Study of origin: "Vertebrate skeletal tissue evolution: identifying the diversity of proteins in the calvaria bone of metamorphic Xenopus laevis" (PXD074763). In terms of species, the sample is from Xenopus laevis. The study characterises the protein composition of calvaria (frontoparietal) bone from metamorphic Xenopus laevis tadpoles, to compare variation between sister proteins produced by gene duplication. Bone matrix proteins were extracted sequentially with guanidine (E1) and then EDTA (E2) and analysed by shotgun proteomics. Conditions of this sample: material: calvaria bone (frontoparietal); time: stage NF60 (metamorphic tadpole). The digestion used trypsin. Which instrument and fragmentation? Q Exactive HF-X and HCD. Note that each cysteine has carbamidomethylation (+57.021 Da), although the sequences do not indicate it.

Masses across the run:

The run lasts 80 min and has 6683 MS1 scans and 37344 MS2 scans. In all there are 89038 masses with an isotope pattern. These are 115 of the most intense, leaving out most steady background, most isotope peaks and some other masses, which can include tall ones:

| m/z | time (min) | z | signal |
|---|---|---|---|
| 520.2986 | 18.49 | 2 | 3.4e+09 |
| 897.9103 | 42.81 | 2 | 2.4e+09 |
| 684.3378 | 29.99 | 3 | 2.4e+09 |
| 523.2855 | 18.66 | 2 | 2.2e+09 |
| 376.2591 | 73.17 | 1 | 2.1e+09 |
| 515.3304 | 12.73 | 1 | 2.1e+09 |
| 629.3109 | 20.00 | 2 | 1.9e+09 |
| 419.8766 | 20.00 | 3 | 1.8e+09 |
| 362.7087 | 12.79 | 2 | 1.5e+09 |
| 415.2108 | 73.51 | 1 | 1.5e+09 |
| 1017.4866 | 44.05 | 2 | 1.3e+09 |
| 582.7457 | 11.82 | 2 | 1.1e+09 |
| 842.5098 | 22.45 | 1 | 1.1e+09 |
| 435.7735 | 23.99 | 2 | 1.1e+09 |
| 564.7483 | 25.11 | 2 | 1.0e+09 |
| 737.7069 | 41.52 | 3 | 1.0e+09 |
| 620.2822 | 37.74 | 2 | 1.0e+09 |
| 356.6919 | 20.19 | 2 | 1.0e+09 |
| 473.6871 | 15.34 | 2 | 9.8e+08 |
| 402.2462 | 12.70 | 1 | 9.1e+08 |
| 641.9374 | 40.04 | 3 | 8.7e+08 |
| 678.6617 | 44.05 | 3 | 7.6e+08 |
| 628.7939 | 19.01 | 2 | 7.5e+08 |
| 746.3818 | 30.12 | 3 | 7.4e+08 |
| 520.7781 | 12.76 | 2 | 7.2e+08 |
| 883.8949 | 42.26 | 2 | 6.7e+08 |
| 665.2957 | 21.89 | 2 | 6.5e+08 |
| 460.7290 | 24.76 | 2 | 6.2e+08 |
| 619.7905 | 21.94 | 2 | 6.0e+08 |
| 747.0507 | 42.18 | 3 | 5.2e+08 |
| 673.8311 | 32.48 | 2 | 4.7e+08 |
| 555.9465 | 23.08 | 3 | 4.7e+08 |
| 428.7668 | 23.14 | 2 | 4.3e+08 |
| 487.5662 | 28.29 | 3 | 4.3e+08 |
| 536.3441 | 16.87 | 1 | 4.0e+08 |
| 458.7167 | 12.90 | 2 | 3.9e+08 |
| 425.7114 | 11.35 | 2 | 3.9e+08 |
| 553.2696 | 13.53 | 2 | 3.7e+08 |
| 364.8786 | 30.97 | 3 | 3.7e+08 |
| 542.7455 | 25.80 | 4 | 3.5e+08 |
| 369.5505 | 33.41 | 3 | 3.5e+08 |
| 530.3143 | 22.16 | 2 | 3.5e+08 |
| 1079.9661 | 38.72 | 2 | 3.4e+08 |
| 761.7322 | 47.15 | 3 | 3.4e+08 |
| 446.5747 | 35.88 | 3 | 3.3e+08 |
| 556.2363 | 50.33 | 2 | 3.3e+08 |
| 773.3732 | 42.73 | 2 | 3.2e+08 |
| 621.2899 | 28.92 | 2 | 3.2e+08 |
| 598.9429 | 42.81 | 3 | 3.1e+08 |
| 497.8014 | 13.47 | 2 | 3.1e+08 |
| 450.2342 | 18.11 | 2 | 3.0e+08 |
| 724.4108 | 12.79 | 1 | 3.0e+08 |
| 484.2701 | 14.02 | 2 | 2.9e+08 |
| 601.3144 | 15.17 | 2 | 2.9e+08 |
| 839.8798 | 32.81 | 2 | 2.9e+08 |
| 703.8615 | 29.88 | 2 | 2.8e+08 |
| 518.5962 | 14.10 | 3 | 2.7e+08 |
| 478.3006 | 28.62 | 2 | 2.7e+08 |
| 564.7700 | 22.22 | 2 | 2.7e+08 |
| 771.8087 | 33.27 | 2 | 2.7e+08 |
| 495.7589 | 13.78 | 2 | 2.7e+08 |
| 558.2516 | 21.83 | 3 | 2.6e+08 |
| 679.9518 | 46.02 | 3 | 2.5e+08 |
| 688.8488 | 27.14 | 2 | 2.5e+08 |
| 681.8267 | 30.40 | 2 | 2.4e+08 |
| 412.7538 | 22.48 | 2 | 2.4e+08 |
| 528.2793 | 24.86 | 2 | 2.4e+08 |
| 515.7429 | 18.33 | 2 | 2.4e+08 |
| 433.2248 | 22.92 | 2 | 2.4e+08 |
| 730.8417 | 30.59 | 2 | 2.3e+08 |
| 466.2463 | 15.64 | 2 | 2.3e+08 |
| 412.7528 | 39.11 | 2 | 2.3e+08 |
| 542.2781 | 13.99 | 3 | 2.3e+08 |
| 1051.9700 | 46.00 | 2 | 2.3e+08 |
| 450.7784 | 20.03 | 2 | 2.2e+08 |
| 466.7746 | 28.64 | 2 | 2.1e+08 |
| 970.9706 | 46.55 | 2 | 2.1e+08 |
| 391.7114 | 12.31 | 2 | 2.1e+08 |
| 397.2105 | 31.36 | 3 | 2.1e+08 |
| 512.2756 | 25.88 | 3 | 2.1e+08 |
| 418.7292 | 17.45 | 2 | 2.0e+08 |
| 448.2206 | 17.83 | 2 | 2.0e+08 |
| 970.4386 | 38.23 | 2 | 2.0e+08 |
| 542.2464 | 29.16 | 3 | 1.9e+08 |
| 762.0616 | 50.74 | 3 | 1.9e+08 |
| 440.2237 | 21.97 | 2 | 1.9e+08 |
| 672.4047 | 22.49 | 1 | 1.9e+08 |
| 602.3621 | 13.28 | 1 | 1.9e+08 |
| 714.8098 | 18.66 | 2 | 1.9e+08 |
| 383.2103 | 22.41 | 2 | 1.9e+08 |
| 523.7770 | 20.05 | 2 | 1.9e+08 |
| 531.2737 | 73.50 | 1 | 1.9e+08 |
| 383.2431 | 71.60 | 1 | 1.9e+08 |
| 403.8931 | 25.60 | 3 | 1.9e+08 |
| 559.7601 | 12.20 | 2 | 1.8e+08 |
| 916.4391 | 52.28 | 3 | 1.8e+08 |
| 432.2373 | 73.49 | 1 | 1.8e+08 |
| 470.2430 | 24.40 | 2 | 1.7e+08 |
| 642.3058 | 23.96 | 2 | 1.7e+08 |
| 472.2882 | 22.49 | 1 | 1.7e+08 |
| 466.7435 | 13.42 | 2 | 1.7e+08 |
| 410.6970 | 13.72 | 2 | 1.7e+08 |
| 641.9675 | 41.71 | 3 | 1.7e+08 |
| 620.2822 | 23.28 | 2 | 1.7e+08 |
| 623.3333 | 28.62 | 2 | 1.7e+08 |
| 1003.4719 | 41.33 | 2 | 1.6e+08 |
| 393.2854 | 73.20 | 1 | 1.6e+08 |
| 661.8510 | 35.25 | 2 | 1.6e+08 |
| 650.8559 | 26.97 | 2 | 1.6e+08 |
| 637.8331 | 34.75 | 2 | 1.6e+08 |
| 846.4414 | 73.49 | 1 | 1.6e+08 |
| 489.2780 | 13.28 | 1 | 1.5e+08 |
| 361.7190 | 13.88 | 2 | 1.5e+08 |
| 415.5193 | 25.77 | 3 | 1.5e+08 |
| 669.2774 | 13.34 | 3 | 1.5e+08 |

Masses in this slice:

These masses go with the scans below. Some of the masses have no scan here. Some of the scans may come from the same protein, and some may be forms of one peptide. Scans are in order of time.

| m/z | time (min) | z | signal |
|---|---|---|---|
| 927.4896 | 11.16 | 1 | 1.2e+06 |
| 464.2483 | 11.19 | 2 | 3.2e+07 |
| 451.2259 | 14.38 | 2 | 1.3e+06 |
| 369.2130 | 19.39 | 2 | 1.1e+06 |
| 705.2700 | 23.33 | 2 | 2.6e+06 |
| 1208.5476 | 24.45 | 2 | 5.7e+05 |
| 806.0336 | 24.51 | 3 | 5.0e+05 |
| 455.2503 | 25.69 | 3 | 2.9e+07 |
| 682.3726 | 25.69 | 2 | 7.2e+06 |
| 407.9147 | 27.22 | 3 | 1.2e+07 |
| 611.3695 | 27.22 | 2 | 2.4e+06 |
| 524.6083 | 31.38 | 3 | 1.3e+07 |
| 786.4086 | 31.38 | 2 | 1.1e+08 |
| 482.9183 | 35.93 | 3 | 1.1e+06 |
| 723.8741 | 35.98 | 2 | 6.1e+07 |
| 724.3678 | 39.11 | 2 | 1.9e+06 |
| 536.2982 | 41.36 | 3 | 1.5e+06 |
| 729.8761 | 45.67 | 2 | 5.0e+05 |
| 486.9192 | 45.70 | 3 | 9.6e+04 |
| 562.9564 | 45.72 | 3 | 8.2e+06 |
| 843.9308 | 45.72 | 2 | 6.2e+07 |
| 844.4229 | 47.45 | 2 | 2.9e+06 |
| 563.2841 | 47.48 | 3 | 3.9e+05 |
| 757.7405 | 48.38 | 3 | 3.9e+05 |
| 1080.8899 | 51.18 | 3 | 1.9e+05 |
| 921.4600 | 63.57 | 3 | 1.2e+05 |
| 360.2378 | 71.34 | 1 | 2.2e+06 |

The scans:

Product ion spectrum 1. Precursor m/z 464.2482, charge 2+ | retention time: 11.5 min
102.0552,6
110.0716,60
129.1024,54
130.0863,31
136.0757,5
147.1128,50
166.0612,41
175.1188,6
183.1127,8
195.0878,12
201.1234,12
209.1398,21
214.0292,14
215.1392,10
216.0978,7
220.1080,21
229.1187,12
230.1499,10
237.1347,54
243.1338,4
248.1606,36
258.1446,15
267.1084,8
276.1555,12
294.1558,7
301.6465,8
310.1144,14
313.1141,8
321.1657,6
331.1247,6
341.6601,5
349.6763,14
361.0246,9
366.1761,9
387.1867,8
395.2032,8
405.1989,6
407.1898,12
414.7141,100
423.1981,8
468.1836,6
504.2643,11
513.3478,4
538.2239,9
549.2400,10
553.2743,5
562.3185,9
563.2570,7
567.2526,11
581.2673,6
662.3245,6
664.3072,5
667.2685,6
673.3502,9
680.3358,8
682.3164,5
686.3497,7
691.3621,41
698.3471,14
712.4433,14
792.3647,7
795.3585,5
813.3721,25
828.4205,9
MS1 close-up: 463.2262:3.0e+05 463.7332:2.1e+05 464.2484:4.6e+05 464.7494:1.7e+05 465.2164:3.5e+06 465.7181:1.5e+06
Ions assigned: 147.1128 (y1 +K), 248.1606 (y2 +T), 562.3185 (y5 +NSI), 691.3621 (y6 +E), 828.4205 (y7 +H), 414.7141 (y7++), 237.1347 (b2 +VH), 366.1761 (b3 +E), 567.2526 (b5 +NS), 680.3358 (b6 +I), 129.1024 (y1-H2O), 130.0863 (y1-NH3), 230.1499 (y2-H2O), 673.3502 (y6-H2O), 549.2400 (b5-H2O), 662.3245 (b6-H2O), 209.1398 (a2), 183.1127 (int. SI-H2O), 201.1234 (int. SI), 215.1392 (int. IT), 267.1084 (int. HE), 313.1141 (int. ENS-H2O), 331.1247 (int. ENS), 468.1836 (int. HENS), 102.0552 (E immonium), 110.0716 (H immonium)
Suggested sequence: VHENSITK (near certain)

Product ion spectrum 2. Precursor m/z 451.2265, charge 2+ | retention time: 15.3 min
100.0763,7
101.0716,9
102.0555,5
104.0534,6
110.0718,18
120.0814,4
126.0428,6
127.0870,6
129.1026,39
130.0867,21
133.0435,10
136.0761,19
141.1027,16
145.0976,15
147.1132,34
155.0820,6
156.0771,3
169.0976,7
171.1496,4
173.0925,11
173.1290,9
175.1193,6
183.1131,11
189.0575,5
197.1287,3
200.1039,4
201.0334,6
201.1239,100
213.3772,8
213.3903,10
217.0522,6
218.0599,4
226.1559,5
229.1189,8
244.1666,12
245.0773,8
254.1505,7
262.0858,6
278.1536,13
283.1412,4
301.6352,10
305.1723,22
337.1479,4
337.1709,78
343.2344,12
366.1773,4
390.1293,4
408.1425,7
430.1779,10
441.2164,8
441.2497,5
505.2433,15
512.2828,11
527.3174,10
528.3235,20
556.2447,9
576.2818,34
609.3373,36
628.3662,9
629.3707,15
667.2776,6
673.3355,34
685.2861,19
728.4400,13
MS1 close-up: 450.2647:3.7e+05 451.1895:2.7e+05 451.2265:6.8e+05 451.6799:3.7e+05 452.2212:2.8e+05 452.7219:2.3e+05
Ions assigned: 147.1132 (y1 +K), 244.1666 (y2 +P), 505.2433 (y4 +NM[Oxidation]), 576.2818 (y5 +A), 673.3355 (y6 +P), 337.1709 (y6++), 229.1189 (b2 +DL), 129.1026 (y1-H2O), 130.0867 (y1-NH3), 226.1559 (y2-H2O), 441.2497 (y4-CH4SO), 512.2828 (y5-CH4SO), 609.3373 (y6-CH4SO), 305.1723 (y6-CH4SO++), 201.1239 (a2), 283.1412 (int. PAN), 430.1779 (int. PANM[Oxidation]), 104.0534 (M immonium)
Suggested sequence: DLPANM[Oxidation]PK (likely)

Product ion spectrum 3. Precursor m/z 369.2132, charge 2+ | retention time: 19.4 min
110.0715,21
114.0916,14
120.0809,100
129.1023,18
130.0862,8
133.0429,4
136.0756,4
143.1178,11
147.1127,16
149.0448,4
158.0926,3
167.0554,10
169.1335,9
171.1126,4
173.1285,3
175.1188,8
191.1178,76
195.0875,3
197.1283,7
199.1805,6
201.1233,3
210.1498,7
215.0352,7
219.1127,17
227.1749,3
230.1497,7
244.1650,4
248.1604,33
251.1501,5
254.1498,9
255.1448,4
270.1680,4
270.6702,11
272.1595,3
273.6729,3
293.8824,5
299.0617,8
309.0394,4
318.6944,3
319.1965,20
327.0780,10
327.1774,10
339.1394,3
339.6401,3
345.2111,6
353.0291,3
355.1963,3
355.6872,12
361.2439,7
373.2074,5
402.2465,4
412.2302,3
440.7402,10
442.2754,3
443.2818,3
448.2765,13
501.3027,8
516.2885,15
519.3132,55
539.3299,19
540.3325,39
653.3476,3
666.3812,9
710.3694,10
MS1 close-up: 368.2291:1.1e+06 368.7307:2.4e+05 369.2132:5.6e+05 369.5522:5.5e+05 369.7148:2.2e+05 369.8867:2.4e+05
Ions assigned: 147.1127 (y1 +K), 248.1604 (y2 +T), 361.2439 (y3 +L), 448.2765 (y4 +S), 519.3132 (y5 +A), 666.3812 (y6 +F), 219.1127 (b2 +AF), 129.1023 (y1-H2O), 130.0862 (y1-NH3), 230.1497 (y2-H2O), 501.3027 (y5-H2O), 191.1178 (a2), 173.1285 (int. SL-CO), 201.1233 (int. SL), 254.1498 (int. ASL-H2O), 272.1595 (int. ASL), 373.2074 (int. ASLT), 120.0809 (F immonium)
Suggested sequence: AFASLTK (near certain)

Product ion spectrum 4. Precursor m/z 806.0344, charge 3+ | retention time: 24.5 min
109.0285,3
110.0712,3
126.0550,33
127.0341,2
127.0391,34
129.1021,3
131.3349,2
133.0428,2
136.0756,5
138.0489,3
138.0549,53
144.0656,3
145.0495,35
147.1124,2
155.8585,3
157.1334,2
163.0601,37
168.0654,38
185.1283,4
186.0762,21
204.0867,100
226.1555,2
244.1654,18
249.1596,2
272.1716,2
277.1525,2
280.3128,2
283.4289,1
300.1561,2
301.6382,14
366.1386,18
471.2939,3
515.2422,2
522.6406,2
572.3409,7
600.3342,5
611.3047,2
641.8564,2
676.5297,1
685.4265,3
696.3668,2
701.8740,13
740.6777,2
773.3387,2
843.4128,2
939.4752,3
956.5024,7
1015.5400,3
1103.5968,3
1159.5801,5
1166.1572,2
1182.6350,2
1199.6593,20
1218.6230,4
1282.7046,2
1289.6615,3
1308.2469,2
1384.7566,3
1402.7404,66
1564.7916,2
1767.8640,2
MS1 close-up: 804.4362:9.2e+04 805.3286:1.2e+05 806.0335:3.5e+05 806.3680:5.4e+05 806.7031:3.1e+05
Ions assigned: 147.1124 (y1 +K), 244.1654 (y2 +P), 471.2939 (y4 +NI), 572.3409 (y5 +T), 685.4265 (y6 +I), 1015.5400 (y9 +DTN), 185.1283 (b2 +IA), 300.1561 (b3 +D), 515.2422 (b5 +TN), 843.4128 (b8 +ITN), 956.5024 (b9 +I), 129.1021 (y1-H2O), 226.1555 (y2-H2O), 611.3047 (b6-NH3), 939.4752 (b9-NH3), 157.1334 (a2), 138.0549 (oxonium HexNAc fragment), 144.0656 (oxonium HexNAc fragment), 168.0654 (oxonium HexNAc-2H2O), 186.0762 (oxonium HexNAc-H2O), 204.0867 (oxonium HexNAc), 366.1386 (oxonium HexHexNAc), 600.3342 (Y0++), 701.8740 (Y1++), 1199.6593 (Y0), 1402.7404 (Y1), 1767.8640 (Y3)
Suggested sequence: IADTN[Glycan:HexNAc2Hex5]ITNIPK (very likely)

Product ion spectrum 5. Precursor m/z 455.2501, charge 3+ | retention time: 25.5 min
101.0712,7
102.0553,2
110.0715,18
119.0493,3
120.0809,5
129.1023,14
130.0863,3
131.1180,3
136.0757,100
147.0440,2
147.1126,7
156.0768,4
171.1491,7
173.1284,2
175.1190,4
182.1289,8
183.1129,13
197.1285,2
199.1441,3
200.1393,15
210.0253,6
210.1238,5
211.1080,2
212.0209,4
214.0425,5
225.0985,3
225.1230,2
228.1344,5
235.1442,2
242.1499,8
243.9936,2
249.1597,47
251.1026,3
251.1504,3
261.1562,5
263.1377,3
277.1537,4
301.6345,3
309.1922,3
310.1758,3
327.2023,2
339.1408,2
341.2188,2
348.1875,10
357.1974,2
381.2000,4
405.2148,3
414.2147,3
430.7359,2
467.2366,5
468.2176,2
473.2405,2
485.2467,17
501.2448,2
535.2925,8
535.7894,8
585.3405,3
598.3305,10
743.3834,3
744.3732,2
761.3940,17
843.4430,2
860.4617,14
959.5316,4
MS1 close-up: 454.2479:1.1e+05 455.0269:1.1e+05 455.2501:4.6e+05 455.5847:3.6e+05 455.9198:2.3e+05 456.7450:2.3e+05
Ions assigned: 147.1126 (y1 +K), 261.1562 (y2 +N), 348.1875 (y3 +S), 485.2467 (y4 +H), 598.3305 (y5 +L), 761.3940 (y6 +Y), 381.2000 (y6++), 860.4617 (y7 +V), 430.7359 (y7++), 959.5316 (y8 +V), 277.1537 (b2 +YI), 405.2148 (b3 +Q), 129.1023 (y1-H2O), 130.0863 (y1-NH3), 467.2366 (y4-H2O), 468.2176 (y4-NH3), 743.3834 (y6-H2O), 744.3732 (y6-NH3), 843.4430 (y7-NH3), 535.2925 (y9-H2O++), 535.7894 (y9-NH3++), 585.3405 (b5-H2O), 249.1597 (a2), 171.1491 (int. VV-CO), 199.1441 (int. VV), 200.1393 (int. QV-CO), 225.0985 (int. HS), 228.1344 (int. QV), 235.1442 (int. VY-CO), 242.1499 (int. IQ), 251.1504 (int. LH), 263.1377 (int. VY), 327.2023 (int. QVV), 339.1408 (int. HSN), 341.2188 (int. IQV), 414.2147 (int. YLH), 501.2448 (int. YLHS), 101.0712 (Q immonium), 110.0715 (H immonium), 136.0757 (Y immonium)
Suggested sequence: YIQVVYLHSNK (near certain)

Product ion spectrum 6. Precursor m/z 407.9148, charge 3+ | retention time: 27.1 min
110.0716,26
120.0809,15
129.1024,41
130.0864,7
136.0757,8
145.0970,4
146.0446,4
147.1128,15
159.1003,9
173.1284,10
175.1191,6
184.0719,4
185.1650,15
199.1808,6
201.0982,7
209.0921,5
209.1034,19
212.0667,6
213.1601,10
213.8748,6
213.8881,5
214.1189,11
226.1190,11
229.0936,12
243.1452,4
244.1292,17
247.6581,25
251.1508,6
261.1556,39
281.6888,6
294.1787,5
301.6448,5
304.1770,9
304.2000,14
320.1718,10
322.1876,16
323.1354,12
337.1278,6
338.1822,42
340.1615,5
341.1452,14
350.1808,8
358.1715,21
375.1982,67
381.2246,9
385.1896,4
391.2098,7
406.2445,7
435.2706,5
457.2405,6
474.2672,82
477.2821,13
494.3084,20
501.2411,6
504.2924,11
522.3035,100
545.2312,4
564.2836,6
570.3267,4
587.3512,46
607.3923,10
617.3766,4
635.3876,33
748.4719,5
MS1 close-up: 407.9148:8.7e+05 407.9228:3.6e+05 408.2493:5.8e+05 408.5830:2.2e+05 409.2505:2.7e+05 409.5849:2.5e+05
Ions assigned: 147.1128 (y1 +K), 261.1556 (y2 +N), 375.1982 (y3 +N), 474.2672 (y4 +V), 587.3512 (y5 +L), 294.1787 (y5++), 338.1822 (b3 +SLH), 522.3035 (b5 +AL), 635.3876 (b6 +I), 748.4719 (b7 +L), 129.1024 (y1-H2O), 130.0864 (y1-NH3), 243.1452 (y2-H2O), 244.1292 (y2-NH3), 358.1715 (y3-NH3), 457.2405 (y4-NH3), 570.3267 (y5-NH3), 320.1718 (b3-H2O), 391.2098 (b4-H2O), 504.2924 (b5-H2O), 617.3766 (b6-H2O), 173.1284 (a2), 494.3084 (a5), 607.3923 (a6), 185.1650 (int. LV-CO), 201.0982 (int. NN-CO), 209.1034 (int. HA), 213.1601 (int. LV), 214.1189 (int. VN), 229.0936 (int. NN), 251.1508 (int. LH), 322.1876 (int. LHA), 435.2706 (int. LHAL), 110.0716 (H immonium)
Suggested sequence: SLHALILVNNK (near certain)

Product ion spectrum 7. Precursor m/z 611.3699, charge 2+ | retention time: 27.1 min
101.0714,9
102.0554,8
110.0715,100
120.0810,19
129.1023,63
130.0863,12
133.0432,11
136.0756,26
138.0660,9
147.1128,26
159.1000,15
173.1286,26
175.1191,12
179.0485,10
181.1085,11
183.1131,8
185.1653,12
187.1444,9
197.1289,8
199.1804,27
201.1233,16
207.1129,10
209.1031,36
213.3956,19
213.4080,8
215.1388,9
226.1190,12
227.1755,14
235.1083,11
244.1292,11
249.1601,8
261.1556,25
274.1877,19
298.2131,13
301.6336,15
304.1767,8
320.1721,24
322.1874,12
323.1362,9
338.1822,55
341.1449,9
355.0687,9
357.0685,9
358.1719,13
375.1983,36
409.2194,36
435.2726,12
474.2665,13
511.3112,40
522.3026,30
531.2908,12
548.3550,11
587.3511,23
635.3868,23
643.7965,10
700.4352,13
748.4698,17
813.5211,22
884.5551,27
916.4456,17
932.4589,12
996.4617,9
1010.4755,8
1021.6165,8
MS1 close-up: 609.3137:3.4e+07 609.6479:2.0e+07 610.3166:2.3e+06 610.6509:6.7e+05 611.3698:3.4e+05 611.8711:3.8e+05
The same neutral mass as scan 6, at another charge and at about the same time. Recurring here: that scan's b5, b6, b7, y1, y2, y3, y4 and y5.
Ions assigned: 147.1128 (y1 +K), 261.1556 (y2 +N), 375.1983 (y3 +N), 474.2665 (y4 +V), 587.3511 (y5 +L), 700.4352 (y6 +I), 813.5211 (y7 +L), 884.5551 (y8 +A), 1021.6165 (y9 +H), 511.3112 (y9++), 201.1233 (b2 +SL), 338.1822 (b3 +H), 409.2194 (b4 +A), 522.3026 (b5 +L), 635.3868 (b6 +I), 748.4698 (b7 +L), 129.1023 (y1-H2O), 130.0863 (y1-NH3), 244.1292 (y2-NH3), 358.1719 (y3-NH3), 183.1131 (b2-H2O), 320.1721 (b3-H2O), 173.1286 (a2), 181.1085 (int. HA-CO), 199.1804 (int. LI-CO), 209.1031 (int. HA), 227.1755 (int. LI), 298.2131 (int. ALI), 322.1874 (int. LHA), 435.2726 (int. LHAL), 110.0715 (H immonium)
Suggested sequence: SLHALILVNNK (near certain)

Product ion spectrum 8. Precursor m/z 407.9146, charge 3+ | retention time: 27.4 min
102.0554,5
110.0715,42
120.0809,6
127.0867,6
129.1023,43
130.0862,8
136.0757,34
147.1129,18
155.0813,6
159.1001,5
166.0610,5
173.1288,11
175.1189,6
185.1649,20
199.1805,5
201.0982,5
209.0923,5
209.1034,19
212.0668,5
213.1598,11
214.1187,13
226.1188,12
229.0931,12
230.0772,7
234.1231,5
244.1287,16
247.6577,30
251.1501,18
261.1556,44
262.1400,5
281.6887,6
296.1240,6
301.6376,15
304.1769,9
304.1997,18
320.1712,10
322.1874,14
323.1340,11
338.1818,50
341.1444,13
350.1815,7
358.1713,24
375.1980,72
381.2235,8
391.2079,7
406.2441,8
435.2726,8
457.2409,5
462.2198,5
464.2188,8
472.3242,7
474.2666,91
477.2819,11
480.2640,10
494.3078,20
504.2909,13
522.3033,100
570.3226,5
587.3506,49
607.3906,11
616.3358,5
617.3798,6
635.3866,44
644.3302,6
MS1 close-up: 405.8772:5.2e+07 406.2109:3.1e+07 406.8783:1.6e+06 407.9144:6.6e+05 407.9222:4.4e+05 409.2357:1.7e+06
The same precursor as scan 6 and at about the same time. Recurring here: scan 6's b3, b5, b6, y1, y2, y3, y4 and y5.
Ions assigned: 147.1129 (y1 +K), 261.1556 (y2 +N), 375.1980 (y3 +N), 474.2666 (y4 +V), 587.3506 (y5 +L), 338.1818 (b3 +SLH), 522.3033 (b5 +AL), 635.3866 (b6 +I), 129.1023 (y1-H2O), 130.0862 (y1-NH3), 244.1287 (y2-NH3), 358.1713 (y3-NH3), 457.2409 (y4-NH3), 570.3226 (y5-NH3), 320.1712 (b3-H2O), 391.2079 (b4-H2O), 504.2909 (b5-H2O), 617.3798 (b6-H2O), 173.1288 (a2), 494.3078 (a5), 607.3906 (a6), 185.1649 (int. LV-CO), 201.0982 (int. NN-CO), 209.1034 (int. HA), 213.1598 (int. LV), 214.1187 (int. VN), 229.0931 (int. NN), 251.1501 (int. LH), 322.1874 (int. LHA), 435.2726 (int. LHAL), 110.0715 (H immonium)
Suggested sequence: SLHALILVNNK (near certain)

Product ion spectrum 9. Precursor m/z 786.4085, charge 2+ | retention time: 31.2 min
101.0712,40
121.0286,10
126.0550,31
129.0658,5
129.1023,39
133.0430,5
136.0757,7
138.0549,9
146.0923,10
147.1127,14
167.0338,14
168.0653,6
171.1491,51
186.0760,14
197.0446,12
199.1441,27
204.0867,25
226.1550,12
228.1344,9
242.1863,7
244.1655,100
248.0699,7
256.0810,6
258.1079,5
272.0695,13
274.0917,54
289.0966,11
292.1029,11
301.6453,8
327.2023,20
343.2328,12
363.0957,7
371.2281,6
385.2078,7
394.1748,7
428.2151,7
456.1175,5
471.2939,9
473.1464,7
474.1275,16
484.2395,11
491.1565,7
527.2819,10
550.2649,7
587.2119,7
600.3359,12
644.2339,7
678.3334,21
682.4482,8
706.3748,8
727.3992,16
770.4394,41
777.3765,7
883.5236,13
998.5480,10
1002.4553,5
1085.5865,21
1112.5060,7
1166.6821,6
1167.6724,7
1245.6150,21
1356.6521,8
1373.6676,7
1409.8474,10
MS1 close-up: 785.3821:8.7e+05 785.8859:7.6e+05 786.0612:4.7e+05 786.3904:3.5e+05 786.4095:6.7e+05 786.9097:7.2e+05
Ions assigned: 147.1127 (y1 +K), 244.1655 (y2 +P), 343.2328 (y3 +V), 471.2939 (y4 +Q), 600.3359 (y5 +E), 770.4394 (y7 +GL), 883.5236 (y8 +I), 998.5480 (y9 +D), 1085.5865 (y10 +S), 1245.6150 (y11 +C), 1373.6676 (y12 +Q), 199.1441 (b2 +VV), 327.2023 (b3 +Q), 129.1023 (y1-H2O), 226.1550 (y2-H2O), 1356.6521 (y12-NH3), 678.3334 (y12-H2O++), 171.1491 (a2), 228.1344 (int. VQ), 248.0699 (int. CS), 258.1079 (int. EQ), 289.0966 (int. QC), 363.0957 (int. CSD), 428.2151 (int. GLEQ), 491.1565 (int. QCSD), 101.0712 (Q immonium), 133.0430 (C(cam) immonium)
Suggested sequence: VVQCSDIGLEQVPK (near certain)

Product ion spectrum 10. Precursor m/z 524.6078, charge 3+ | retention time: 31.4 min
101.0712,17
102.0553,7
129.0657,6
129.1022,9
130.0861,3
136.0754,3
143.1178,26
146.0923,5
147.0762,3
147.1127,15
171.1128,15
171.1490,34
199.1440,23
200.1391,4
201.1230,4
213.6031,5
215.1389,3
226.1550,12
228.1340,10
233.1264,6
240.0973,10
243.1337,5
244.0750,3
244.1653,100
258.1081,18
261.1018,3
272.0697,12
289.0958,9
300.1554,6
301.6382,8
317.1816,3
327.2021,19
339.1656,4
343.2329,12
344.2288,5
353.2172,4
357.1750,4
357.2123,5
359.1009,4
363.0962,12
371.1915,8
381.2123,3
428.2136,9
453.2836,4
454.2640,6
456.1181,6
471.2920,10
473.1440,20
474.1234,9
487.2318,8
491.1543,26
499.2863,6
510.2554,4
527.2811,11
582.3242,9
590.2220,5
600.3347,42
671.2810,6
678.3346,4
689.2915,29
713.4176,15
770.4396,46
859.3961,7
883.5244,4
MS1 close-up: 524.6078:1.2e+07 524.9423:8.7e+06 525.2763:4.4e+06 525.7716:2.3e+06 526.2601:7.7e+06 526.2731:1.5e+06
Same neutral mass as scan 9, at another charge and at about the same time. The peaks in common include that scan's b3, y1, y2, y3, y4, y5, y7 and y8.
Ions assigned: 147.1127 (y1 +K), 244.1653 (y2 +P), 343.2329 (y3 +V), 471.2920 (y4 +Q), 600.3347 (y5 +E), 713.4176 (y6 +L), 357.2123 (y6++), 770.4396 (y7 +G), 883.5244 (y8 +I), 199.1440 (b2 +VV), 327.2021 (b3 +Q), 487.2318 (b4 +C), 689.2915 (b6 +SD), 859.3961 (b8 +IG), 129.1022 (y1-H2O), 130.0861 (y1-NH3), 226.1550 (y2-H2O), 453.2836 (y4-H2O), 454.2640 (y4-NH3), 582.3242 (y5-H2O), 678.3346 (y12-H2O++), 671.2810 (b6-H2O), 171.1490 (a2), 143.1178 (int. IG-CO), 171.1128 (int. IG), 200.1391 (int. VQ-CO), 215.1389 (int. LE-CO), 228.1340 (int. VQ), 240.0973 (int. EQ-H2O), 243.1337 (int. LE), 258.1081 (int. EQ), 261.1018 (int. QC-CO), 289.0958 (int. QC), 300.1554 (int. GLE), 339.1656 (int. EQV-H2O), 357.1750 (int. EQV), 363.0962 (int. CSD), 371.1915 (int. LEQ), 428.2136 (int. GLEQ), 491.1543 (int. QCSD), 101.0712 (Q immonium), 102.0553 (E immonium)
Suggested sequence: VVQCSDIGLEQVPK (near certain)

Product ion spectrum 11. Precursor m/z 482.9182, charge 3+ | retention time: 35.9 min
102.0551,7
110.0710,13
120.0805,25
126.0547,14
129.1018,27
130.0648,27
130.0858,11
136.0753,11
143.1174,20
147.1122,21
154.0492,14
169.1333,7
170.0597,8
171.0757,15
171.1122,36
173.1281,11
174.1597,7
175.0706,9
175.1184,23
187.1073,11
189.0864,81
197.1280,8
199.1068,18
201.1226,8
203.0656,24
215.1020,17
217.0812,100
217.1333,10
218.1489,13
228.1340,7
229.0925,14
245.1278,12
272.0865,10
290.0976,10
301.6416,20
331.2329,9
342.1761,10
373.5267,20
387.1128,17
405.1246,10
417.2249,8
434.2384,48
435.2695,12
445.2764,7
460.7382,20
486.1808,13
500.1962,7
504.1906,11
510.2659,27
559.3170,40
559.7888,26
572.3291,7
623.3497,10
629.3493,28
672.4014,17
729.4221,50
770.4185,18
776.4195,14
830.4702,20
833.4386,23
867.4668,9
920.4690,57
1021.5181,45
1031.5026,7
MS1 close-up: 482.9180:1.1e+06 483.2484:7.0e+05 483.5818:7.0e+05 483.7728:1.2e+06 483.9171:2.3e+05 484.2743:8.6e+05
Ions assigned: 147.1122 (y1 +K), 218.1489 (y2 +A), 331.2329 (y3 +L), 445.2764 (y4 +N), 559.3170 (y5 +N), 672.4014 (y6 +L), 729.4221 (y7 +G), 830.4702 (y8 +T), 215.1020 (b2 +VD), 504.1906 (b5 +SDS), 129.1018 (y1-H2O), 130.0858 (y1-NH3), 201.1226 (y2-NH3), 486.1808 (b5-H2O), 187.1073 (a2)
Suggested sequence: VDSDSLTGLNNLAK (near certain)

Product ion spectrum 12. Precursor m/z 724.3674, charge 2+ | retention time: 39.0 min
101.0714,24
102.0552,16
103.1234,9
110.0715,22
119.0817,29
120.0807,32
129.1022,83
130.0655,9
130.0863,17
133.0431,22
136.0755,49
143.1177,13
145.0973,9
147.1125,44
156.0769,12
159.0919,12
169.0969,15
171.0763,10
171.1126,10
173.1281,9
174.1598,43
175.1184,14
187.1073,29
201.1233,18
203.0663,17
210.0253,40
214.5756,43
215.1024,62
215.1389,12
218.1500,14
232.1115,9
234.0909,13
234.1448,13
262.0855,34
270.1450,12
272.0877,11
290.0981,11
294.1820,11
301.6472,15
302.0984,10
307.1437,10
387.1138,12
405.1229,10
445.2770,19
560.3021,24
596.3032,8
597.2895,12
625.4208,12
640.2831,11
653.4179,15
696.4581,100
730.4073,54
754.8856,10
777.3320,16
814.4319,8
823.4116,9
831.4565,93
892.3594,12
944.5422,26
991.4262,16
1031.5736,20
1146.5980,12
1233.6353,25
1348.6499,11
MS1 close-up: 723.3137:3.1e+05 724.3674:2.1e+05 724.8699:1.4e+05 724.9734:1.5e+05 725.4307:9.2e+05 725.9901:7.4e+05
Against scan 11, the neutral mass is about 0.99 Da heavier. The peaks in common include scan 11's b2, y1, y2 and y4. Moved by the same mass: that scan's y5 to 560.3021, y7 to 730.4073, y8 to 831.4565.
Ions assigned: 147.1125 (y1 +K), 218.1500 (y2 +A), 445.2770 (y4 +NL), 560.3021 (y5 +N[Deamidated]), 730.4073 (y7 +GL), 831.4565 (y8 +T), 944.5422 (y9 +L), 1031.5736 (y10 +S), 1146.5980 (y11 +D), 1233.6353 (y12 +S), 1348.6499 (y13 +D), 215.1024 (b2 +VD), 129.1022 (y1-H2O), 130.0863 (y1-NH3), 201.1233 (y2-NH3), 814.4319 (y8-NH3), 187.1073 (a2), 272.0877 (int. SDS-H2O), 290.0981 (int. SDS), 405.1229 (int. DSDS)
Suggested sequence: VDSDSLTGLN[Deamidated]NLAK (very likely)

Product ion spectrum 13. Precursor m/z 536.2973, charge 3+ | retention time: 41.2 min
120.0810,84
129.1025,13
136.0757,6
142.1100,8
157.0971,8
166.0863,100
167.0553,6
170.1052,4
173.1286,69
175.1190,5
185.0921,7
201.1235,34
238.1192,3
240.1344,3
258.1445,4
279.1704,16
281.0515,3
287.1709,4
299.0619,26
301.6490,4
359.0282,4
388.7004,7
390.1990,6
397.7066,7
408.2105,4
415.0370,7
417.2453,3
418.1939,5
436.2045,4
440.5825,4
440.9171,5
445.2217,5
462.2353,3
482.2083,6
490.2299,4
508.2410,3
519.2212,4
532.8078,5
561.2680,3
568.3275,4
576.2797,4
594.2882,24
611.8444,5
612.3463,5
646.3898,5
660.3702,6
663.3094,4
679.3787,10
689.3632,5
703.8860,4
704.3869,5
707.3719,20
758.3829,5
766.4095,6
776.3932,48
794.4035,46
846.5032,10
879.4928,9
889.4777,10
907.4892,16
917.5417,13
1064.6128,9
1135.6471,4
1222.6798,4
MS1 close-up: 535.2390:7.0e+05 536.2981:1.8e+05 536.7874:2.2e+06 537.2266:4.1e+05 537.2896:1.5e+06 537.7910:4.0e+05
Ions assigned: 175.1190 (y1 +R), 417.2453 (y3 +LE), 646.3898 (y5 +TK), 846.5032 (y7 +SL), 917.5417 (y8 +A), 1064.6128 (y9 +F), 532.8078 (y9++), 1135.6471 (y10 +A), 568.3275 (y10++), 1222.6798 (y11 +S), 611.8444 (y11++), 660.3702 (y12++ +P), 440.5825 (y12+++), 703.8860 (y13++ +S), 201.1235 (b2 +SI), 173.1286 (a2), 561.2680 (int. PSAFAS), 120.0810 (F immonium), 440.9171 (y12+++ isotope), 612.3463 (y11++ isotope), 704.3869 (y13++ isotope)
Suggested sequence: SISPSAFASLTKLER (near certain)

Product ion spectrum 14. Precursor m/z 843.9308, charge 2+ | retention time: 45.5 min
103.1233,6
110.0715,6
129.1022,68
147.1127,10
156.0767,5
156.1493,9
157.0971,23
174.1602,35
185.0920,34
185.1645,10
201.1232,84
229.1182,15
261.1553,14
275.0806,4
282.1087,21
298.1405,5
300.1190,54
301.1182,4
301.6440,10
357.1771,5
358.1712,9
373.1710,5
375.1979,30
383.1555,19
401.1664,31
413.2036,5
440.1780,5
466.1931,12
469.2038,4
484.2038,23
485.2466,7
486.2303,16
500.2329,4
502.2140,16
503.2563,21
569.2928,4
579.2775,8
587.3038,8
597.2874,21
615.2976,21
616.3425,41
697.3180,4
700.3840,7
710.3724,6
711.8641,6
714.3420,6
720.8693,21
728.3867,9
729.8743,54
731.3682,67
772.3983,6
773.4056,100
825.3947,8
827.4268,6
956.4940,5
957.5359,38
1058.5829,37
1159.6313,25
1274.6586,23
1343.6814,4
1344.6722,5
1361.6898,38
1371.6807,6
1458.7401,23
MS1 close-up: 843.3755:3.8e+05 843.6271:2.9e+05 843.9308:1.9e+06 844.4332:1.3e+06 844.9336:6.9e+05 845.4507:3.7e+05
Ions assigned: 147.1127 (y1 +K), 261.1553 (y2 +N), 375.1979 (y3 +N), 503.2563 (y4 +Q), 616.3425 (y5 +L), 731.3682 (y6 +D), 957.5359 (y8 +LL), 1058.5829 (y9 +T), 1159.6313 (y10 +T), 1274.6586 (y11 +D), 1361.6898 (y12 +S), 1458.7401 (y13 +P), 729.8743 (y13++), 229.1182 (b2 +DI), 413.2036 (b4 +PS), 956.4940 (b9), 129.1022 (y1-H2O), 358.1712 (y3-NH3), 485.2466 (y4-H2O), 486.2303 (y4-NH3), 714.3420 (y6-NH3), 827.4268 (y7-NH3), 1343.6814 (y12-H2O), 1344.6722 (y12-NH3), 720.8693 (y13-H2O++), 825.3947 (b8-H2O), 201.1232 (a2), 157.0971 (int. PS-CO), 185.0920 (int. PS), 282.1087 (int. PSD-H2O), 300.1190 (int. PSD), 357.1771 (int. DLQ), 401.1664 (int. PSDT), 502.2140 (int. PSDTT), 615.2976 (int. PSDTTL)
Suggested sequence: DIPSDTTLLDLQNNK (near certain)

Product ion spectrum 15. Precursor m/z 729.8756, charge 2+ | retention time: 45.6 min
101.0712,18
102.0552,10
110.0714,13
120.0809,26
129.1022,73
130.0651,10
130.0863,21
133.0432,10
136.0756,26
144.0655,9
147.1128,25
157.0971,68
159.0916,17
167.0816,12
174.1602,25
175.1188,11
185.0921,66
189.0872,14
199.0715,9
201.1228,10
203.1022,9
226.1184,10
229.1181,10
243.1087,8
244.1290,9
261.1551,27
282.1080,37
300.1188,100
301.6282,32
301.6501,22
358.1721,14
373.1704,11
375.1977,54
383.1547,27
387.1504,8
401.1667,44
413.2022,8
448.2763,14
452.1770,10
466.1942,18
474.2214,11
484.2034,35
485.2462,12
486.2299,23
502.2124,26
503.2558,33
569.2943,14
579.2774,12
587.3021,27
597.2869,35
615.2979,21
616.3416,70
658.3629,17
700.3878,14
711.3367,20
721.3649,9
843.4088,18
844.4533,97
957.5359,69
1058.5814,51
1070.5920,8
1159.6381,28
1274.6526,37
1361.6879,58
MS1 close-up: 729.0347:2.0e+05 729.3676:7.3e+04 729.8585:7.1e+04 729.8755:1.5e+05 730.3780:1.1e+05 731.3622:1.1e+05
Relative to scan 14, the neutral mass is about 228.11 Da lighter. The peaks in common include scan 14's y3, y4, y5, y8, y9, y10, y11 and y12. Shifted by that mass: scan 14's b4 to 185.0921 (b2 here).
Ions assigned: 147.1128 (y1 +K), 261.1551 (y2 +N), 375.1977 (y3 +N), 503.2558 (y4 +Q), 616.3416 (y5 +L), 844.4533 (y7 +LD), 957.5359 (y8 +L), 1058.5814 (y9 +T), 1159.6381 (y10 +T), 1274.6526 (y11 +D), 1361.6879 (y12 +S), 185.0921 (b2 +PS), 300.1188 (b3 +D), 401.1667 (b4 +T), 502.2124 (b5 +T), 615.2979 (b6 +L), 843.4088 (b8 +LD), 129.1022 (y1-H2O), 130.0863 (y1-NH3), 244.1290 (y2-NH3), 358.1721 (y3-NH3), 485.2462 (y4-H2O), 486.2299 (y4-NH3), 167.0816 (b2-H2O), 282.1080 (b3-H2O), 383.1547 (b4-H2O), 484.2034 (b5-H2O), 597.2869 (b6-H2O), 157.0971 (a2), 373.1704 (a4), 474.2214 (a5), 587.3021 (a6), 721.3649 (precursor-NH3++), 201.1228 (int. LD-CO), 203.1022 (int. TT), 229.1181 (int. LD), 243.1087 (int. QN), 101.0712 (Q immonium)
Suggested sequence: PSDTTLLDLQNNK (near certain)

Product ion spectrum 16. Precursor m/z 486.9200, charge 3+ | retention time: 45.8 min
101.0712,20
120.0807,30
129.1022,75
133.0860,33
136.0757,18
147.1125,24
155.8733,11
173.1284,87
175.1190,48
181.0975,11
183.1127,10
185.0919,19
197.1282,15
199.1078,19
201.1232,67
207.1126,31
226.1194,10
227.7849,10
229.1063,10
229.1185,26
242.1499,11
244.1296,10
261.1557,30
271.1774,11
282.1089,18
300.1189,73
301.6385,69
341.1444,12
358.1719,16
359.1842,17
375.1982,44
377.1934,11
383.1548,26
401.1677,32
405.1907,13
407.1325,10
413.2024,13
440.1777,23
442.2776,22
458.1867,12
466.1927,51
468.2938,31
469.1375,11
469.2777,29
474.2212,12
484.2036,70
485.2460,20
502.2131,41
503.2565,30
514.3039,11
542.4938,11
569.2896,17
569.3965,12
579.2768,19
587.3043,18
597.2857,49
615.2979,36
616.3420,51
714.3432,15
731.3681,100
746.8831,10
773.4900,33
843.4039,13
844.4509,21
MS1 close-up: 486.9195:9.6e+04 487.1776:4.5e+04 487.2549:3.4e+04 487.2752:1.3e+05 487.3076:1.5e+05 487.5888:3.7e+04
The same neutral mass as scan 15, at another charge and at about the same time. The peaks in common include scan 15's b6, b8, y1, y2, y3, y4, y5 and y7.
Ions assigned: 147.1125 (y1 +K), 261.1557 (y2 +N), 375.1982 (y3 +N), 503.2565 (y4 +Q), 616.3420 (y5 +L), 731.3681 (y6 +D), 844.4509 (y7 +L), 185.0919 (b2 +PS), 300.1189 (b3 +D), 401.1677 (b4 +T), 502.2131 (b5 +T), 615.2979 (b6 +L), 843.4039 (b8 +LD), 129.1022 (y1-H2O), 244.1296 (y2-NH3), 358.1719 (y3-NH3), 485.2460 (y4-H2O), 714.3432 (y6-NH3), 282.1089 (b3-H2O), 383.1548 (b4-H2O), 484.2036 (b5-H2O), 597.2857 (b6-H2O), 474.2212 (a5), 587.3043 (a6), 201.1232 (int. LD-CO), 229.1185 (int. LD), 242.1499 (int. LQ), 101.0712 (Q immonium)
Suggested sequence: PSDTTLLDLQNNK (near certain)

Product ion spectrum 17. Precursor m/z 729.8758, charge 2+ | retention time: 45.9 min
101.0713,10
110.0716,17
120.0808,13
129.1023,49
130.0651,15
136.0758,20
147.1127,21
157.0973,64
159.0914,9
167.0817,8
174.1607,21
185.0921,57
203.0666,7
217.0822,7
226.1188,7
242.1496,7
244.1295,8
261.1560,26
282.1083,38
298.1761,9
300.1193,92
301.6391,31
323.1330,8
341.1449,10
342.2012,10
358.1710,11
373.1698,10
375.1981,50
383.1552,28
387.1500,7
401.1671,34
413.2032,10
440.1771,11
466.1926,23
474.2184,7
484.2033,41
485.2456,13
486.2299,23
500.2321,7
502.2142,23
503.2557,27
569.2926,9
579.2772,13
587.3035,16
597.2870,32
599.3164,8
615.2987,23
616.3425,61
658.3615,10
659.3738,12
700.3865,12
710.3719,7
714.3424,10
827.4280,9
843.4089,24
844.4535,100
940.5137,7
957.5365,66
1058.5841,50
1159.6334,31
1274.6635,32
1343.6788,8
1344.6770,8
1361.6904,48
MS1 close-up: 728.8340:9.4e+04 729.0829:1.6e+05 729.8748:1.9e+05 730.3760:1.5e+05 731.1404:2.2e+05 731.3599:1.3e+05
Same precursor as scan 15 and at about the same time. Recurring here: that scan's y4, y5, y7, y8, y9, y10, y11 and y12.
Ions assigned: 147.1127 (y1 +K), 261.1560 (y2 +N), 375.1981 (y3 +N), 503.2557 (y4 +Q), 616.3425 (y5 +L), 844.4535 (y7 +LD), 957.5365 (y8 +L), 1058.5841 (y9 +T), 1159.6334 (y10 +T), 1274.6635 (y11 +D), 1361.6904 (y12 +S), 185.0921 (b2 +PS), 300.1193 (b3 +D), 401.1671 (b4 +T), 502.2142 (b5 +T), 615.2987 (b6 +L), 843.4089 (b8 +LD), 129.1023 (y1-H2O), 244.1295 (y2-NH3), 358.1710 (y3-NH3), 485.2456 (y4-H2O), 486.2299 (y4-NH3), 599.3164 (y5-NH3), 714.3424 (y6-NH3), 827.4280 (y7-NH3), 940.5137 (y8-NH3), 1343.6788 (y12-H2O), 167.0817 (b2-H2O), 282.1083 (b3-H2O), 383.1552 (b4-H2O), 484.2033 (b5-H2O), 597.2870 (b6-H2O), 710.3719 (b7-H2O), 157.0973 (a2), 373.1698 (a4), 474.2184 (a5), 587.3035 (a6), 203.0666 (int. SD), 217.0822 (int. DT), 242.1496 (int. LQ), 342.2012 (int. LLD), 101.0713 (Q immonium), 1344.6770 (y12-H2O isotope)
Suggested sequence: PSDTTLLDLQNNK (near certain)

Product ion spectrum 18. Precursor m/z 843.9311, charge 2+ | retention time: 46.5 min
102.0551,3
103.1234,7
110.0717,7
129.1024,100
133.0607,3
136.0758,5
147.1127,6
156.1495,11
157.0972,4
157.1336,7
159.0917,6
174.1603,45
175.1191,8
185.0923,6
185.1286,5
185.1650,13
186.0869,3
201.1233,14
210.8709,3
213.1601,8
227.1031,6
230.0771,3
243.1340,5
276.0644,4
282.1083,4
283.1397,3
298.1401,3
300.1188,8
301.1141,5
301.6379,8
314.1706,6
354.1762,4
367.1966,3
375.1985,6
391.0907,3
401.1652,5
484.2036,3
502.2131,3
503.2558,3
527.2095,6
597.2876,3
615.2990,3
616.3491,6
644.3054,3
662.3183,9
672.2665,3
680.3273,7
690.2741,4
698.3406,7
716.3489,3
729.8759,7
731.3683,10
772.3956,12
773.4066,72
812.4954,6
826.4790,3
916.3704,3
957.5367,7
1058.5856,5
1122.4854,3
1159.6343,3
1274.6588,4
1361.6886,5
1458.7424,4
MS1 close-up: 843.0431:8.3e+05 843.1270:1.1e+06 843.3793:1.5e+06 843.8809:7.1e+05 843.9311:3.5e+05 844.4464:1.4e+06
Same precursor as scan 14. Recurring here: that scan's y6, y8, y9, y10, y11, y12, y13 and y13++.
Ions assigned: 147.1127 (y1 +K), 375.1985 (y3 +NN), 503.2558 (y4 +Q), 731.3683 (y6 +DL), 957.5367 (y8 +LL), 1058.5856 (y9 +T), 1159.6343 (y10 +T), 1274.6588 (y11 +D), 1361.6886 (y12 +S), 1458.7424 (y13 +P), 729.8759 (y13++), 129.1024 (y1-H2O), 201.1233 (a2)
Suggested sequence: DIPSDTTLLDLQNNK (very likely)

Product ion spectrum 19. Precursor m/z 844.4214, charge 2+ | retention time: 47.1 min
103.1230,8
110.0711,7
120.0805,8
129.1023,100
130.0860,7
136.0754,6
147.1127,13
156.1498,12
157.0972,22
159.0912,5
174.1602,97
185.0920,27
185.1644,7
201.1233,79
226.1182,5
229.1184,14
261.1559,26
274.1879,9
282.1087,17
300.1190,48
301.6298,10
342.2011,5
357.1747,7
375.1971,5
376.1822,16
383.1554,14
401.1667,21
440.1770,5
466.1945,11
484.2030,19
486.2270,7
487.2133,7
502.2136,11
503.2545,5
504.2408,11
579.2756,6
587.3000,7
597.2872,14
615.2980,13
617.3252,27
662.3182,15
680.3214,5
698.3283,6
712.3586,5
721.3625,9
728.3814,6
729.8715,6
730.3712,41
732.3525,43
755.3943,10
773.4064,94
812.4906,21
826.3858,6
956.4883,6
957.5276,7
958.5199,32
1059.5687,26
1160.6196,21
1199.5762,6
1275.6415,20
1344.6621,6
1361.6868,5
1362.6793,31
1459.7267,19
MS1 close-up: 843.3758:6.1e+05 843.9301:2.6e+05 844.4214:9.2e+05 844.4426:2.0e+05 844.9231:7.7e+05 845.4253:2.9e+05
Against scan 18, the neutral mass is about 0.98 Da heavier. The peaks in common include scan 18's y1. Shifted by that mass: scan 18's y3 to 376.1822, y4 to 504.2408, y6 to 732.3525, y8 to 958.5199, y9 to 1059.5687.
Ions assigned: 147.1127 (y1 +K), 261.1559 (y2 +N), 376.1822 (y3 +N[Deamidated]), 504.2408 (y4 +Q), 617.3252 (y5 +L), 732.3525 (y6 +D), 958.5199 (y8 +LL), 1059.5687 (y9 +T), 1160.6196 (y10 +T), 1275.6415 (y11 +D), 1362.6793 (y12 +S), 1459.7267 (y13 +P), 730.3712 (y13++), 229.1184 (b2 +DI), 956.4883 (b9), 129.1023 (y1-H2O), 130.0860 (y1-NH3), 486.2270 (y4-H2O), 487.2133 (y4-NH3), 1344.6621 (y12-H2O), 721.3625 (y13-H2O++), 201.1233 (a2), 282.1087 (int. PSD-H2O), 300.1190 (int. PSD), 342.2011 (int. LLD), 357.1747 (int. DLQ), 401.1667 (int. PSDT), 502.2136 (int. PSDTT), 615.2980 (int. PSDTTL)
Suggested sequence: DIPSDTTLLDLQN[Deamidated]NK (very likely); or DIPSDTTLLDLQNN[Deamidated]K (long shot)

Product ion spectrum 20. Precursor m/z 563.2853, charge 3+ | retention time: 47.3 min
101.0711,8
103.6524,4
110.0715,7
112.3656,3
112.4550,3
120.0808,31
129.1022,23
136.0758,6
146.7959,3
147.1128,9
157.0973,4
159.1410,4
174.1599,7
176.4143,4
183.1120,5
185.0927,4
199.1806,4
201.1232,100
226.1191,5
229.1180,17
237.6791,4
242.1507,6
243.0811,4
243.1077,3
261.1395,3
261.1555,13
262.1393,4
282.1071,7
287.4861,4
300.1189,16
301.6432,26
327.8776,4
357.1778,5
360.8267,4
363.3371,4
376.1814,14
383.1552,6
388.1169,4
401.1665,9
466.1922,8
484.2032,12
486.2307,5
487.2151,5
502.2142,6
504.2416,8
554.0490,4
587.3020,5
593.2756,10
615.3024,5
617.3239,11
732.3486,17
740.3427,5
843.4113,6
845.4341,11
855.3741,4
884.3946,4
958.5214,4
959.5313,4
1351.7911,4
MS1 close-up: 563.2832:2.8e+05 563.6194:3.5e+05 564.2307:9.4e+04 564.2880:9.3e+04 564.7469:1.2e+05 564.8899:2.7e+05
The same neutral mass as scan 19, in a different charge state and at about the same time. Recurring here: scan 19's b2, y1, y2, y3, y4, y5, y6 and y8.
Ions assigned: 147.1128 (y1 +K), 261.1555 (y2 +N), 376.1814 (y3 +N[Deamidated]), 504.2416 (y4 +Q), 617.3239 (y5 +L), 732.3486 (y6 +D), 845.4341 (y7 +L), 958.5214 (y8 +L), 229.1180 (b2 +DI), 843.4113 (b8), 129.1022 (y1-H2O), 486.2307 (y4-H2O), 487.2151 (y4-NH3), 201.1232 (a2), 157.0973 (int. PS-CO), 185.0927 (int. PS), 242.1507 (int. LQ), 282.1071 (int. PSD-H2O), 300.1189 (int. PSD), 357.1778 (int. DLQ), 401.1665 (int. PSDT), 502.2142 (int. PSDTT), 615.3024 (int. PSDTTL), 101.0711 (Q immonium), 959.5313 (y8 isotope)
Suggested sequence: DIPSDTTLLDLQN[Deamidated]NK (likely); or DIPSDTTLLDLQNN[Deamidated]K (long shot)

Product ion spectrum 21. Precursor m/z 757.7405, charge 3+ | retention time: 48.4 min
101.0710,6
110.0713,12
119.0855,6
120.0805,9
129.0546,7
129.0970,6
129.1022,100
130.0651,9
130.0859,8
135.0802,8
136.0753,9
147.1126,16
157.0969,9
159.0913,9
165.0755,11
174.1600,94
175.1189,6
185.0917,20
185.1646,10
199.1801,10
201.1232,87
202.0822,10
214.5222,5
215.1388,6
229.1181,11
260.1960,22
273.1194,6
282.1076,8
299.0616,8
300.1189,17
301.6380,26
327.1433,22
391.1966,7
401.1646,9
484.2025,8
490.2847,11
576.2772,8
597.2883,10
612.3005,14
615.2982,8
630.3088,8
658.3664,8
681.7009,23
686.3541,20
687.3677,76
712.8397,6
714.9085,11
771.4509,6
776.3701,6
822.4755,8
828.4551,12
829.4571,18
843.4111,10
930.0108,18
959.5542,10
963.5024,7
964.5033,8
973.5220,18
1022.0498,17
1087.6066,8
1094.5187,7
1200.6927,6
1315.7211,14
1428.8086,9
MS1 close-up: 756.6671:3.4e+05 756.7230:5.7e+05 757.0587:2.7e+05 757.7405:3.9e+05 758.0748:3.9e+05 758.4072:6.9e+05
Compared with scan 18, the neutral mass is about 584.35 Da heavier. The peaks in common include that scan's y1. Shifted by that mass, divided by the ion's charge: scan 18's y3 to 959.5542 (y8 here), y4 to 1087.6066 (y9 here), y6 to 1315.7211 (y11 here), y13++ to 1022.0498 (y18++ here).
Ions assigned: 147.1126 (y1 +K), 260.1960 (y2 +I), 490.2847 (y4 +TE), 959.5542 (y8), 1087.6066 (y9 +Q), 1200.6927 (y10 +L), 1315.7211 (y11 +D), 658.3664 (y11++), 1428.8086 (y12 +L), 714.9085 (y12++), 771.4509 (y13++ +L), 930.0108 (y16++ +DTT), 973.5220 (y17++ +S), 1022.0498 (y18++ +P), 681.7009 (y18+++), 229.1181 (b2 +DI), 843.4111 (b8), 129.1022 (y1-H2O), 130.0859 (y1-NH3), 964.5033 (y17-H2O++), 201.1232 (a2), 282.1076 (int. PSD-H2O), 300.1189 (int. PSD), 401.1646 (int. PSDT), 615.2982 (int. PSDTTL), 101.0710 (Q immonium)
Suggested sequence: DIPSDTTLLDLQNNKITEIK (near certain)

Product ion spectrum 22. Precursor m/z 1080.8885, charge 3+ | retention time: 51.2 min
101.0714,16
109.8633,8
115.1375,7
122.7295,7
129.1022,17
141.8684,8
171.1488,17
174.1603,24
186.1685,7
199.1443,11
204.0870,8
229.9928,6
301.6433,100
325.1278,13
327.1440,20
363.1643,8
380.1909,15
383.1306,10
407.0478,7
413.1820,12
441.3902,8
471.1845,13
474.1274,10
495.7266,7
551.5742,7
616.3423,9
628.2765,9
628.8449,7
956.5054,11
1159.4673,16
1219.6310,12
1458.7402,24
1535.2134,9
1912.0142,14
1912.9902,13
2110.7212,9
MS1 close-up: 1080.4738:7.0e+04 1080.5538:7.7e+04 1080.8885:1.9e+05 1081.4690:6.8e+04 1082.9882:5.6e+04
Ions assigned: 616.3423 (y5), 1458.7402 (y13), 1912.0142 (y17), 956.5054 (y17++), 1219.6310 (y22++), 199.1443 (b2 +VV), 129.1022 (y1-H2O), 171.1488 (a2), 101.0714 (Q immonium)
Suggested sequence: VVQCSDIGLEQVPKDIPSDTTLLDLQNNK isolated at M+1 (toss-up)

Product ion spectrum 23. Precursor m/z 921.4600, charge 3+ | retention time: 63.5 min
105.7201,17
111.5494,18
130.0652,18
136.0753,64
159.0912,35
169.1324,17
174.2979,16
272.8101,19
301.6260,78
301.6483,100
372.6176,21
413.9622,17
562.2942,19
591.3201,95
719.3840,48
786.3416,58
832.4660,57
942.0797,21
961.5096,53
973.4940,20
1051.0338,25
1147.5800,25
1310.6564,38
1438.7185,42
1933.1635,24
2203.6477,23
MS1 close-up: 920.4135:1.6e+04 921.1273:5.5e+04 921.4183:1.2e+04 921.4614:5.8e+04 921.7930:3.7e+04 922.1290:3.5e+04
Ions assigned: 591.3201 (y5), 719.3840 (y6 +Q), 832.4660 (y7 +I), 961.5096 (y8 +E), 1147.5800 (y9 +W), 1310.6564 (y10 +Y), 1438.7185 (y11 +Q), 136.0753 (Y immonium), 159.0912 (W immonium)
Suggested sequence: ASYSGISLFSNPVQYWEIQPATFR isolated at M+1 (very likely)

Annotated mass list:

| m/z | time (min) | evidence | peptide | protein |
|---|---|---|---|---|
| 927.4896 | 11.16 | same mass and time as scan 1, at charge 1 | VHENSITK | dcn.L |
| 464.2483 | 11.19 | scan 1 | VHENSITK | dcn.L |
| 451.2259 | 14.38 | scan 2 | DLPANM[Oxidation]PK (uncertain) | dcn.L, if the peptide is right |
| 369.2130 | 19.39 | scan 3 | AFASLTK | dcn.L |
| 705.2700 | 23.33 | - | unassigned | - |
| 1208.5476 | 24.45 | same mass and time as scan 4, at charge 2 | IADTN[Glycan:HexNAc2Hex5]ITNIPK | a variant or close relative of dcn.L |
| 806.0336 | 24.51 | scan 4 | IADTN[Glycan:HexNAc2Hex5]ITNIPK | a variant or close relative of dcn.L |
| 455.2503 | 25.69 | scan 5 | YIQVVYLHSNK | a variant or close relative of dcn.L |
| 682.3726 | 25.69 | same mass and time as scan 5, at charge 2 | YIQVVYLHSNK | a variant or close relative of dcn.L |
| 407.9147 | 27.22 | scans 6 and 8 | SLHALILVNNK | a variant or close relative of dcn.L |
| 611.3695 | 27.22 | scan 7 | SLHALILVNNK | a variant or close relative of dcn.L |
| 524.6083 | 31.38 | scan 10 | VVQCSDIGLEQVPK | dcn.L |
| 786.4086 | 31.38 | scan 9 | VVQCSDIGLEQVPK | dcn.L |
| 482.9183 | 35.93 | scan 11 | VDSDSLTGLNNLAK | a variant or close relative of dcn.L |
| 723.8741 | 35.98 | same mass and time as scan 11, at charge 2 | VDSDSLTGLNNLAK | a variant or close relative of dcn.L |
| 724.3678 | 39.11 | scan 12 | VDSDSLTGLN[Deamidated]NLAK | a variant or close relative of dcn.L |
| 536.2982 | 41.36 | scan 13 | SISPSAFASLTKLER | dcn.L |
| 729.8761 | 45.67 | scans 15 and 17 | PSDTTLLDLQNNK | dcn.L |
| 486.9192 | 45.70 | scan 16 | PSDTTLLDLQNNK | dcn.L |
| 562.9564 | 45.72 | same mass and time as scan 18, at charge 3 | DIPSDTTLLDLQNNK | dcn.L |
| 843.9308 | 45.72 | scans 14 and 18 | DIPSDTTLLDLQNNK | dcn.L |
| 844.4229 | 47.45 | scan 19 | DIPSDTTLLDLQN[Deamidated]NK (site uncertain) | dcn.L |
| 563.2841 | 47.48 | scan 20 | DIPSDTTLLDLQN[Deamidated]NK (site uncertain) | dcn.L |
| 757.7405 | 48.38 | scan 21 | DIPSDTTLLDLQNNKITEIK | dcn.L |
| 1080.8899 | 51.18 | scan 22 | VVQCSDIGLEQVPKDIPSDTTLLDLQNNK isolated at M+1 (uncertain) | dcn.L, if the peptide is right |
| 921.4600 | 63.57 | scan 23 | ASYSGISLFSNPVQYWEIQPATFR isolated at M+1 | a variant or close relative of dcn.L |
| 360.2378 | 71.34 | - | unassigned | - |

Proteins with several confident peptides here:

- Scans 1, 3, 4, 5, 6, 7, 8, 9, 10, 11, 12, 13, 14, 15, 16, 17, 18, 19, 20, 21 and 23: 12 peptides of Decorin (dcn.L, Q66J59) or of its close relatives. Scans 2 and 22 may belong here too.